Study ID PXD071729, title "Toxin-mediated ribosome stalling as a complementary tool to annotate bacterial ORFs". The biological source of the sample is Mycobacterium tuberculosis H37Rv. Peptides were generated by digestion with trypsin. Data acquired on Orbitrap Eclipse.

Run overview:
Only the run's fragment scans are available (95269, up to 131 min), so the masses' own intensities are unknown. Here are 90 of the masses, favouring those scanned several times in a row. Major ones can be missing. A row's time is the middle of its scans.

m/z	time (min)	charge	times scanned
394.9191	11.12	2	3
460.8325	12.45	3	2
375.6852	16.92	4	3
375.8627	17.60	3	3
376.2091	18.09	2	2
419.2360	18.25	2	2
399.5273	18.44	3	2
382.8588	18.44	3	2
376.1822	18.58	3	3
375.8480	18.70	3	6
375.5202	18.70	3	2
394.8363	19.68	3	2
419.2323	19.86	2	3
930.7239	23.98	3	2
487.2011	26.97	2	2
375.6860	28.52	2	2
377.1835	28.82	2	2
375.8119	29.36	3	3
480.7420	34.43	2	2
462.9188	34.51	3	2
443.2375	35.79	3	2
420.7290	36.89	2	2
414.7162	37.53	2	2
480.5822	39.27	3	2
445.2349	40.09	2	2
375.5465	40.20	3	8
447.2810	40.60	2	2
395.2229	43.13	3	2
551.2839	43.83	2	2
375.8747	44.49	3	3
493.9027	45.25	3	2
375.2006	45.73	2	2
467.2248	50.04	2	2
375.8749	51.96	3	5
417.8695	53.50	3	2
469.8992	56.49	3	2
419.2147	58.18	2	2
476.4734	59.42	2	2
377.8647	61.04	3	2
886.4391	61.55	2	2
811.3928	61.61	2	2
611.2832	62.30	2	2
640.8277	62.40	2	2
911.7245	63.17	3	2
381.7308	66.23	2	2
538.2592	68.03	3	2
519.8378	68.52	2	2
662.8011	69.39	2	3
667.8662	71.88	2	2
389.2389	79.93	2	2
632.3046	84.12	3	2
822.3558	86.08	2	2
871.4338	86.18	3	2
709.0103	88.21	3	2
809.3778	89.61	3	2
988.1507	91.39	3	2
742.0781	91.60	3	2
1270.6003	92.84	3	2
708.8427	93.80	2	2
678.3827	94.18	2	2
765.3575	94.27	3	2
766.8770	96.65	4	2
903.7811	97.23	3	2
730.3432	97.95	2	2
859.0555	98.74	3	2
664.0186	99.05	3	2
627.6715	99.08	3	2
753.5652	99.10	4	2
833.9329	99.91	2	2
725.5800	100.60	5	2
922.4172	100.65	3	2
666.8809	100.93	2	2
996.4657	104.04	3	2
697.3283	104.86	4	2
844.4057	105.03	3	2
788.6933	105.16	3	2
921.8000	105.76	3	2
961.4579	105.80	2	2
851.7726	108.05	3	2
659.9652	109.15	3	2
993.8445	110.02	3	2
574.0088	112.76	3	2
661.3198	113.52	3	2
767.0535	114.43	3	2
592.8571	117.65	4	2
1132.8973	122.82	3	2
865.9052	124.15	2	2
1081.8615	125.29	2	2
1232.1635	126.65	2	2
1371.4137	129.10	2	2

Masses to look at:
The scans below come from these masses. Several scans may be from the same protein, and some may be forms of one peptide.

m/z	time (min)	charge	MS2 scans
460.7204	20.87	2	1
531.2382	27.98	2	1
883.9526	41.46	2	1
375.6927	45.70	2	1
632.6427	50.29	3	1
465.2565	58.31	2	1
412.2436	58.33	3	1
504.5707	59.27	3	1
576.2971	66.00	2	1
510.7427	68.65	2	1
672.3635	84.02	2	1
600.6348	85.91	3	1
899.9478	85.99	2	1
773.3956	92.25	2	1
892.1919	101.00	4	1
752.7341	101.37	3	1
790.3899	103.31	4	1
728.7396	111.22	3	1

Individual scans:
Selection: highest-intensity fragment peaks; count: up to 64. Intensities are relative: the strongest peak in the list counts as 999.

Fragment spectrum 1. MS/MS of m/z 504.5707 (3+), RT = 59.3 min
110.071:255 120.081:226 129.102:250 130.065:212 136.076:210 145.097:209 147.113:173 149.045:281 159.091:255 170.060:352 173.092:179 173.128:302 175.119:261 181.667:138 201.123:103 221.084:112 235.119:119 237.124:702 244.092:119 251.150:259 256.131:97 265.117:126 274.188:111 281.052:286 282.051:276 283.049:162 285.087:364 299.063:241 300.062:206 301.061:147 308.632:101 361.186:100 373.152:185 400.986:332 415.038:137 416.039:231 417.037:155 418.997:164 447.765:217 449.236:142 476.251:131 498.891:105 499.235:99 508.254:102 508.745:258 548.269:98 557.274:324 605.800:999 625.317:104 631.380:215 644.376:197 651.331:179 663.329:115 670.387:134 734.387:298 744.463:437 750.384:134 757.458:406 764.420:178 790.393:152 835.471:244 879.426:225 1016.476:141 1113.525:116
Interpreted peaks:
147.113,y1
449.236,y5
750.384,y8
879.426,y9
1016.476,y10
508.745,y10++
1113.525,y11
557.274,y11++
605.800,y12++
129.102,y1-H2O
548.269,y11-H2O++
498.891,precursor-NH3+++
110.071,immonium H
159.091,immonium W
Candidates, best first:
#1 WDPPHEVAMTGSGK [99%]

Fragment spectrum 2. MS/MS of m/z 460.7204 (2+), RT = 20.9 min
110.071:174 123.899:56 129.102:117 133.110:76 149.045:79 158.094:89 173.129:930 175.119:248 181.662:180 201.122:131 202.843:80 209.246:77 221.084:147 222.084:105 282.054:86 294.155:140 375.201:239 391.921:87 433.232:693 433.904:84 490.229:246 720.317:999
Interpreted peaks:
175.119,y1
375.201,y3
490.229,y4
720.317,y6
201.122,b2
158.094,y1-NH3
173.129,a2
Candidates, best first:
#1 TVTEDAER [98%]

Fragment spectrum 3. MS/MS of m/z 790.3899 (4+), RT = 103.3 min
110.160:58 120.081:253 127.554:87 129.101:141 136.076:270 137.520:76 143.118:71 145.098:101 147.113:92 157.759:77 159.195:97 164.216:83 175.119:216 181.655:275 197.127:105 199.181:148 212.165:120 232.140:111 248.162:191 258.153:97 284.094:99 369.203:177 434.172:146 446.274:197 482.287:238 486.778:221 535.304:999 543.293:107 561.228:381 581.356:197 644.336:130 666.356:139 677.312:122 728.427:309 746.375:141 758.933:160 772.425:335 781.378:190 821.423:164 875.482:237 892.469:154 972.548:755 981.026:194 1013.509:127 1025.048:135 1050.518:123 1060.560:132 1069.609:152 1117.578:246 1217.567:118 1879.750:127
Interpreted peaks:
175.119,y1
232.140,y2
369.203,y3
482.287,y4
581.356,y5
728.427,y6
875.482,y7
972.548,y8
486.778,y8++
1069.609,y9
535.304,y9++
981.026,y18++
1117.578,y21++
434.172,b4
145.098,a2
120.081,immonium F
136.076,immonium Y
Candidates, best first:
#1 TANM[Oxidation]QSYLDASPVTHISADAPPFFVLHGR [90%]

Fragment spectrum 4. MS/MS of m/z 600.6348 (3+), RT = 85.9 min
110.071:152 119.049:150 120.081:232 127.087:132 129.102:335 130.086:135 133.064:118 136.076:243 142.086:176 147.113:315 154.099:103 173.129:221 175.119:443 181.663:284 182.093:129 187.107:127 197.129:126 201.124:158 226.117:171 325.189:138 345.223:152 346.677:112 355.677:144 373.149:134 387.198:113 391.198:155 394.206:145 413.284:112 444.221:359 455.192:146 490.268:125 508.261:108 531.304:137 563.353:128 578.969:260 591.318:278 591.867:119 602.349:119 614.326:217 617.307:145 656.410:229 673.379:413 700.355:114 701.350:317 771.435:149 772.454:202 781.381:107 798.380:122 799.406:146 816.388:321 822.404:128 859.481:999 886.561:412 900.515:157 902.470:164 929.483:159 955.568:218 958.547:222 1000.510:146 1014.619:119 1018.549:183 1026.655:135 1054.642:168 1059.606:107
Interpreted peaks:
175.119,y1
387.198,y3
444.221,y4
614.326,y6
701.350,y7
816.388,y8
929.483,y9
1000.510,y10
799.406,b8
798.380,y8-H2O
182.093,b2-H2O
781.381,b8-H2O
325.189,int GLGP
Candidates, best first:
#1 QADAQLTAALDSGLGPDR isolated at M+1 [90%]

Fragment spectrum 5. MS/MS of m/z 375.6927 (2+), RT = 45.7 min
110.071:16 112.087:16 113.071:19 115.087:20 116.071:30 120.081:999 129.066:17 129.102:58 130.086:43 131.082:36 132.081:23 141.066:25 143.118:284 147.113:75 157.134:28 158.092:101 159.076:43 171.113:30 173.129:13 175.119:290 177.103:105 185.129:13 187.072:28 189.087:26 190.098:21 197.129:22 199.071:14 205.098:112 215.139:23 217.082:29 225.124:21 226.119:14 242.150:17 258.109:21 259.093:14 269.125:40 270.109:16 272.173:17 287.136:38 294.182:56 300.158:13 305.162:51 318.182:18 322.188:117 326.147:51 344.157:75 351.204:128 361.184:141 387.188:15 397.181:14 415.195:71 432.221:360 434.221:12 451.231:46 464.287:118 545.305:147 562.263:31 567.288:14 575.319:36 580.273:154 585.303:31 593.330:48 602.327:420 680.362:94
Interpreted peaks: none made
Candidates, best first: no reliable match
Part of the spectrum fits: FGLAGER/2 at m/z 375.20, with y1 175.119, b2 205.098, b3 318.182, y3 361.184, y4 432.221, y5 545.305, y6 602.327

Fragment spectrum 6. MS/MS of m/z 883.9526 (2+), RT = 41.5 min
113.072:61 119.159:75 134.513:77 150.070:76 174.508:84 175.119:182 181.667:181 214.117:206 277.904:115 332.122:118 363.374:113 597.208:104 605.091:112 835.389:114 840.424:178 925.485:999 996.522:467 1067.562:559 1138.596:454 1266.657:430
Interpreted peaks: none made
Candidates, best first: not identified

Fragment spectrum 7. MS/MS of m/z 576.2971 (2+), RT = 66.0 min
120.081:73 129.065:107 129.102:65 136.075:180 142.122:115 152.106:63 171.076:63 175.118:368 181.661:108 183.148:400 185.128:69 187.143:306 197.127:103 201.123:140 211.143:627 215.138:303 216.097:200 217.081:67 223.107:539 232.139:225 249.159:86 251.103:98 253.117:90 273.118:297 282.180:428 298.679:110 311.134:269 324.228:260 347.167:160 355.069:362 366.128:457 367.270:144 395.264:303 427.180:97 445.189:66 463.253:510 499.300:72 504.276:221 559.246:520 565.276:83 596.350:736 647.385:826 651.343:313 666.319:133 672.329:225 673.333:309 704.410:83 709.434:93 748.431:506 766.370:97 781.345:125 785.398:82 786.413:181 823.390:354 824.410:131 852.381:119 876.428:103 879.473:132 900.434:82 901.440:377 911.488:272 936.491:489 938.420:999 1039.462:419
Interpreted peaks:
175.118,y1
647.385,y5
748.431,y6
879.473,y7
936.491,y8
216.097,b2
273.118,b3
136.075,immonium Y
Candidates, best first:
#1 TNGMTPYLVR [99%]
Likely interfering peptide: SYDILPDDGR/2 at m/z 575.77, with y2 232.139, b2 251.103, y3 347.167, b3 366.128, y5 559.246, y6 672.329, y8 900.434

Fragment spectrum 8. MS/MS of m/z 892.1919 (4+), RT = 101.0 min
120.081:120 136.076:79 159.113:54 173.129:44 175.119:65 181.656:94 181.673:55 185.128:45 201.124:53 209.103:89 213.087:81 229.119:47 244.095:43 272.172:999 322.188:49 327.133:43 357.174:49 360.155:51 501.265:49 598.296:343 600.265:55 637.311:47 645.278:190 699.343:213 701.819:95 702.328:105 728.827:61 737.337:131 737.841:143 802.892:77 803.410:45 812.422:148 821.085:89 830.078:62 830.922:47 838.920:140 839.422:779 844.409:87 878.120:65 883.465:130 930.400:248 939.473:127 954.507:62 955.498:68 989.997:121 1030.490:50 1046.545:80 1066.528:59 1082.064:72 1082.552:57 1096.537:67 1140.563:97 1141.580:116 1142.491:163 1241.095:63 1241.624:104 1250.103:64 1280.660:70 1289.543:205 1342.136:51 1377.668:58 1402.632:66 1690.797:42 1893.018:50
Interpreted peaks:
175.119,y1
272.172,y2
598.296,y5
699.343,y6
812.422,y7
883.465,y8
954.507,y9
939.473,y20++
989.997,y21++
1046.545,y22++
1082.064,y23++
209.103,b2
322.188,b3
930.400,b9
1142.491,b11
1289.543,b12
645.278,b12++
1402.632,b13
701.819,b13++
737.337,b14++
844.409,b16++
173.129,int IS-CO
185.128,int IA
201.124,int IS
213.087,int DP
327.133,int PND
360.155,int PDF
120.081,immonium F
136.076,immonium Y
737.841,b14++ isotope
Candidates, best first:
#1 AHISEYGGDPDFIAITGGSAGGHLSSLAALTPNDPR isolated at M+1 [99%]

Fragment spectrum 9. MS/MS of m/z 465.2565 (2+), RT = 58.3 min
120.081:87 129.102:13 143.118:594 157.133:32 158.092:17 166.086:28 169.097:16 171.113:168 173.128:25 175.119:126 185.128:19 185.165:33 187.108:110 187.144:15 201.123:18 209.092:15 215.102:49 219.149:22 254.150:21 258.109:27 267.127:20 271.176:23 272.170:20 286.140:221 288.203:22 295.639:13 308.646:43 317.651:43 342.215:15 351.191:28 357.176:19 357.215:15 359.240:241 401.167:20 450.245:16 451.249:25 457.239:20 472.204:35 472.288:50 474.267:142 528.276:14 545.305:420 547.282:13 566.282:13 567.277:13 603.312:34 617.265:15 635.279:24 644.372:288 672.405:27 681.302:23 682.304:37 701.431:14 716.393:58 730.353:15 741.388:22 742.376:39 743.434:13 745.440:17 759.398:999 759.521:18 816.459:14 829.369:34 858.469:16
Interpreted peaks:
175.119,y1
288.203,y2
359.240,y3
474.267,y4
545.305,y5
644.372,y6
759.398,y7
858.469,y8
171.113,b2
286.140,b3
158.092,y1-NH3
271.176,y2-NH3
342.215,y3-NH3
457.239,y4-NH3
528.276,y5-NH3
741.388,y7-H2O
742.376,y7-NH3
143.118,a2
157.133,int AI-CO
185.128,int AI
187.108,int VD-CO
215.102,int VD
258.109,int ADA
357.176,int VADA
401.167,int DVAD
Candidates, best first:
#1 AVDVADAIR [99%]

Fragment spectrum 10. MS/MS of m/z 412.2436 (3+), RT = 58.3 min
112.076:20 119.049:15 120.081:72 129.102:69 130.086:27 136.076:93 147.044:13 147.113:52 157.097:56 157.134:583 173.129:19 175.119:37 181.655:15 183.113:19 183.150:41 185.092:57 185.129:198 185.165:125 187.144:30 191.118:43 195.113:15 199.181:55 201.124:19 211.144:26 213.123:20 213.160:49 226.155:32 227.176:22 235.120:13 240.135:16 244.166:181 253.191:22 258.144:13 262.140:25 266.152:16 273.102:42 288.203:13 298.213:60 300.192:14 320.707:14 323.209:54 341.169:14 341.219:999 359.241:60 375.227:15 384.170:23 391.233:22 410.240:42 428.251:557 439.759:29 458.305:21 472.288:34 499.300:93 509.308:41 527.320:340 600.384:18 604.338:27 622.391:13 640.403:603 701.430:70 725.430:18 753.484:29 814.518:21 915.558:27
Interpreted peaks:
147.113,y1
600.384,y5
701.430,y6
814.518,y7
915.558,y8
129.102,y1-H2O
130.086,y1-NH3
499.300,y9-NH3++
527.320,y10-H2O++
136.076,immonium Y
Candidates, best first:
#1 YGVTLTVRPTK [85%]
#2 YGVTLTVRTPK [5%]
The order of two neighbouring residues is in doubt.
Likely interfering peptide: ALIVSPPK/2 at m/z 412.77, with b2 185.129, y2 244.166, b3 298.213, y3 341.219, y4 428.251, y6 640.403, y7 753.484

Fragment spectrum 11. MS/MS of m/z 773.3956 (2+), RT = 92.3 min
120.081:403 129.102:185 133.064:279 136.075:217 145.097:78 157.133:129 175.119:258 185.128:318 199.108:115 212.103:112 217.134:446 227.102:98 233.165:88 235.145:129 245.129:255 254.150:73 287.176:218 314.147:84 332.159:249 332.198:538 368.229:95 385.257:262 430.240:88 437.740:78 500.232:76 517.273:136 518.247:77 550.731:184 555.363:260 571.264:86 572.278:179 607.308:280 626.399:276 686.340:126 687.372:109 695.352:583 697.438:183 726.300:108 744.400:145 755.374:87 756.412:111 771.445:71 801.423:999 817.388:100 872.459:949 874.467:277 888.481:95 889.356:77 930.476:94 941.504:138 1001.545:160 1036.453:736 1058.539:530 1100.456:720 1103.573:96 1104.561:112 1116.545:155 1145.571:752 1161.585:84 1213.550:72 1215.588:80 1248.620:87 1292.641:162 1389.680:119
Interpreted peaks:
175.119,y1
430.240,y4
517.273,y5
687.372,y7
744.400,y8
801.423,y9
872.459,y10
1058.539,y11
1145.571,y12
1292.641,y13
1389.680,y14
695.352,y14++
254.150,b3
1116.545,b12
686.340,y14-H2O++
129.102,a2
314.147,int PFS-H2O
332.159,int PFS
120.081,immonium F
Candidates, best first:
#1 GVPFSWAGGGISGPTR [99%]
Likely interfering peptide: ASLNDQDLDVSGYDEAAGIPLR/3 at m/z 773.71, with y3 385.257, y5 555.363, y6 626.399, y7 697.438, y9 941.504, y11 1161.585, y12 1248.620

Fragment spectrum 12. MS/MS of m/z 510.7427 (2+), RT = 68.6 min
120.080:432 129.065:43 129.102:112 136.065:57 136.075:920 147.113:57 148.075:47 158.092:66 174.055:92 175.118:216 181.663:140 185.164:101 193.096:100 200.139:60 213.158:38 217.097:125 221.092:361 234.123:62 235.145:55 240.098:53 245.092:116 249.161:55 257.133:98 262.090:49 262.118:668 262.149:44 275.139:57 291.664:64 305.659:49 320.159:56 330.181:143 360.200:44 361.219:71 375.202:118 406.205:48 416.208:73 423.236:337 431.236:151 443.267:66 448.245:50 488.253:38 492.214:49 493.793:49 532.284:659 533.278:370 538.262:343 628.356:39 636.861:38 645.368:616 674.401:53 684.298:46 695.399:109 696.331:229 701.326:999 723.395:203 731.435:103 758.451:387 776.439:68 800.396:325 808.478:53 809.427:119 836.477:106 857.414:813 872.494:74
Interpreted peaks:
175.118,y1
423.236,y3
538.262,y4
701.326,y5
800.396,y6
857.414,y7
221.092,b2
320.159,b3
158.092,y1-NH3
406.205,y3-NH3
684.298,y5-NH3
193.096,a2
120.080,immonium F
136.075,immonium Y
Candidates, best first:
#1 YGVYDFTR [99%]

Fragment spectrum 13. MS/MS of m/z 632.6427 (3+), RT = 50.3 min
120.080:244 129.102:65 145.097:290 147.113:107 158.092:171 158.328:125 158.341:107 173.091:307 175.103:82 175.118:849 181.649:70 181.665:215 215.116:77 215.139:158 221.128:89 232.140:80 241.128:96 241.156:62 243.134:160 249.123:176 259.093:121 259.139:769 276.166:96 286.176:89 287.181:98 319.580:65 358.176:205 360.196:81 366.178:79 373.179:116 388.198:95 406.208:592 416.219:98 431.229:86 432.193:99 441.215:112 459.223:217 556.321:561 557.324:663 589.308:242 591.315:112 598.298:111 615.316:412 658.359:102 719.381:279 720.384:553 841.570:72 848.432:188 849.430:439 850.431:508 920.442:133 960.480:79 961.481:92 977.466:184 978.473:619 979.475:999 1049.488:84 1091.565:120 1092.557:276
Interpreted peaks: none made
Candidates, best first: unidentified
Part of the spectrum fits: TAIEEYPVQGR/2 at m/z 631.82, with b2 173.091, y1 175.118, y2 232.140, b3 286.176, y3 360.196, y5 556.321, y6 719.381, y7 848.432, y8 977.466

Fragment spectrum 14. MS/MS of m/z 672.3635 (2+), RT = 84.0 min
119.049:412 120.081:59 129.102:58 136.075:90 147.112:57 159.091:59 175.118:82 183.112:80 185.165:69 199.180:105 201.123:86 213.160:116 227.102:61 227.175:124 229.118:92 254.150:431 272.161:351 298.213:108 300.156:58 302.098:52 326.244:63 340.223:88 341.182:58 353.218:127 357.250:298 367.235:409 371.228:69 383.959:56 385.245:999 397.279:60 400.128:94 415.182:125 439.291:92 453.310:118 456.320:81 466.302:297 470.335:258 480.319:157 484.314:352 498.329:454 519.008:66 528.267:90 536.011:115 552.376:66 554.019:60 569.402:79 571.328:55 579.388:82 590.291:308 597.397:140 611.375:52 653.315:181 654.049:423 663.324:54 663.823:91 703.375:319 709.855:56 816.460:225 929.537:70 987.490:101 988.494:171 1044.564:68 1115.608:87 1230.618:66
Interpreted peaks:
175.118,y1
590.291,y5
703.375,y6
816.460,y7
929.537,y8
1044.564,y9
1115.608,y10
1230.618,y11
229.118,b2
300.156,b3
415.182,b4
528.267,b5
201.123,a2
272.161,a3
302.098,int DAD
397.279,int LLLG
Candidates, best first:
#1 IDADLLLGEQTR [99%]

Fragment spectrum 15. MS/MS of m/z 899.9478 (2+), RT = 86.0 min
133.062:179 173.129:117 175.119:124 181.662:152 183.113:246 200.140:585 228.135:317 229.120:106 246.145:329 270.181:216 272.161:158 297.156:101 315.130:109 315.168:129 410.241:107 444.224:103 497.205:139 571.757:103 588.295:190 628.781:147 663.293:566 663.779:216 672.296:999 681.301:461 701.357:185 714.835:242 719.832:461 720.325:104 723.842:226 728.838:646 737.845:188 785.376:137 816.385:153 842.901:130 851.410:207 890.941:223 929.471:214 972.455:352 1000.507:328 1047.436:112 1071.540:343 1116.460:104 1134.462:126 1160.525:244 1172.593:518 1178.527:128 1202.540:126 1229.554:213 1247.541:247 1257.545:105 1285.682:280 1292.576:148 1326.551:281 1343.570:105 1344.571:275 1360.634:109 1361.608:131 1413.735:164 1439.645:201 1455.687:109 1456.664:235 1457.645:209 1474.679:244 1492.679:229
Interpreted peaks:
175.119,y1
444.224,y4
701.357,y7
816.385,y8
929.471,y9
1000.507,y10
1071.540,y11
1172.593,y12
1285.682,y13
1413.735,y14
315.130,b3
497.205,b5-NH3
890.941,precursor-H2O++
Candidates, best first:
#1 QADAQLTAALDSGLGPDR [99%]

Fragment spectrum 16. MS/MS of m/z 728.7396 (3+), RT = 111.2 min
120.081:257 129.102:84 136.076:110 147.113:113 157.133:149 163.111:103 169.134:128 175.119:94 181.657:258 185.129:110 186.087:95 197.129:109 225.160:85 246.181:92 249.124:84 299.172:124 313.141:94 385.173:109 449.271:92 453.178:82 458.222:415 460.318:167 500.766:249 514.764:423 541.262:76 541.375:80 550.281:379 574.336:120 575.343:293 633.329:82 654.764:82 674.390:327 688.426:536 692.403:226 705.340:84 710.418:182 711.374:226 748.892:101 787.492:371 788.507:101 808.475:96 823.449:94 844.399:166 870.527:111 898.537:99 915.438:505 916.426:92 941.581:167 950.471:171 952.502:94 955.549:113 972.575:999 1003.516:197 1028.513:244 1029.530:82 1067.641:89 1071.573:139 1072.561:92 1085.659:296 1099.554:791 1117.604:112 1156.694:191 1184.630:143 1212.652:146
Interpreted peaks:
147.113,y1
246.181,y2
460.318,y4
575.343,y5
688.426,y6
787.492,y7
972.575,y9
1085.659,y10
1156.694,y11
844.399,b7
915.438,b8
458.222,b8++
1028.513,b9
514.764,b9++
1099.554,b10
550.281,b10++
1212.652,b11
748.892,b14++
129.102,y1-H2O
898.537,y8-NH3
449.271,y8-H2O++
955.549,y9-NH3
1067.641,y10-H2O
249.124,a2
157.133,int AL-CO
185.129,int AL
186.087,int GQ
299.172,int LGQ
120.081,immonium F
Candidates, best first:
#1 FEQRPGEALALGQVLDTLVK [99%]

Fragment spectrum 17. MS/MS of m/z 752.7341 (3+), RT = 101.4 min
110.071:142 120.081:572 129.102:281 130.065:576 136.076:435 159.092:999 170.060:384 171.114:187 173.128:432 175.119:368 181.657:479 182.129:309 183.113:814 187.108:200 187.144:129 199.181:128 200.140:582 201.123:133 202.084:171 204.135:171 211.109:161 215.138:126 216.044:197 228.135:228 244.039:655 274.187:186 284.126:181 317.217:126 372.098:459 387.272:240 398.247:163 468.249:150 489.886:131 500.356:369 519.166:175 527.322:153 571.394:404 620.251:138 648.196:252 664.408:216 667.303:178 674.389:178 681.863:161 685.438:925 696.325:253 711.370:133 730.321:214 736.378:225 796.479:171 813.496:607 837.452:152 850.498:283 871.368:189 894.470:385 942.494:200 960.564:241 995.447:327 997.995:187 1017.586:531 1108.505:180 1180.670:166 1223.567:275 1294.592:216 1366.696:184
Interpreted peaks:
204.135,y2
317.217,y3
664.408,y6
850.498,y8
681.863,y13++
527.322,b5
674.389,b6
837.452,b7
894.470,b8
129.102,y1-H2O
187.108,y2-NH3
960.564,y9-H2O
284.126,b3-NH3
120.081,immonium F
136.076,immonium Y
Candidates, best first:
#1 KGDLIFYGPEGTQSVALYLGK [90%]

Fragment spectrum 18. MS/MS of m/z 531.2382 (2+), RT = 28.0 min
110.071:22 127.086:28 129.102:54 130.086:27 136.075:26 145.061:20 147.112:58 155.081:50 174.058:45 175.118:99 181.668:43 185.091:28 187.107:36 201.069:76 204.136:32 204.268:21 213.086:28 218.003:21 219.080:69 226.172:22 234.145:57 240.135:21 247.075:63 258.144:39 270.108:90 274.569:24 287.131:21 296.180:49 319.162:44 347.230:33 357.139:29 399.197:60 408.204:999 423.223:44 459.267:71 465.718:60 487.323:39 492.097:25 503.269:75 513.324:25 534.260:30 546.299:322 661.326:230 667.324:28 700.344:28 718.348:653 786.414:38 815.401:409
Interpreted peaks:
175.118,y1
459.267,y4
546.299,y5
661.326,y6
718.348,y7
815.401,y8
408.204,y8++
465.718,y9++
247.075,b2
399.197,y8-H2O++
219.080,a2
127.086,int PG-CO
145.061,int SG
155.081,int PG
185.091,int DP-CO
213.086,int DP
270.108,int DPG
357.139,int PGDS
Candidates, best first:
#1 MDPGDSGQVR [99%]

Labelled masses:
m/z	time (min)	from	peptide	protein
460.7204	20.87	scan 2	TVTEDAER	iniA
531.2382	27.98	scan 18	MDPGDSGQVR	Conserved protein (O86315)
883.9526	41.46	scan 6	unlabelled	-
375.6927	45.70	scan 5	unlabelled	-
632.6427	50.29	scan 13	unlabelled	-
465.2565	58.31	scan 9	AVDVADAIR	Conserved protein (O86315)
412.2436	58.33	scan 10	YGVTLTVRPTK	Rv1546
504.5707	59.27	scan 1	WDPPHEVAMTGSGK	Rv1546
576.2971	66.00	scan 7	TNGMTPYLVR	NLP/P60 family protein (Q7D8A9)
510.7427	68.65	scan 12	YGVYDFTR	lipM
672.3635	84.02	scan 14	IDADLLLGEQTR	Rv1366
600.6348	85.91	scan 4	QADAQLTAALDSGLGPDR isolated at M+1	lipM
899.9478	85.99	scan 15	QADAQLTAALDSGLGPDR	lipM
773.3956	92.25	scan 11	GVPFSWAGGGISGPTR	NLP/P60 family protein (Q7D8A9)
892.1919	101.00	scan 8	AHISEYGGDPDFIAITGGSAGGHLSSLAALTPNDPR isolated at M+1	lipM
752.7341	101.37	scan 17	KGDLIFYGPEGTQSVALYLGK	NLP/P60 family protein (Q7D8A9)
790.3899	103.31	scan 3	TANM[Oxidation]QSYLDASPVTHISADAPPFFVLHGR	lipM
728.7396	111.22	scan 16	FEQRPGEALALGQVLDTLVK	Conserved protein (O86315)

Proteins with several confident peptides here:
- Scans 1 and 10: 2 peptides of Uncharacterized protein Rv1546 (Rv1546, P9WLU7). These scans cover residues 71-84 and 89-99 of its 143 residues.
- Scans 3, 4, 8, 12 and 15: 4 peptides of Probable carboxylic ester hydrolase LipM (lipM, Q50681). These scans cover residues 100-117, 243-278, 297-304 and 327-355 of its 431 residues.
- Scans 7, 11 and 17: 3 peptides of NLP/P60 family protein (MT1617, Q7D8A9). These scans cover residues 74-89, 138-158 and 175-184 of its 249 residues.
- Scans 9, 16 and 18: 3 peptides of Conserved protein (Rv1232c, O86315). These scans cover residues 84-103, 186-194 and 268-277 of its 435 residues.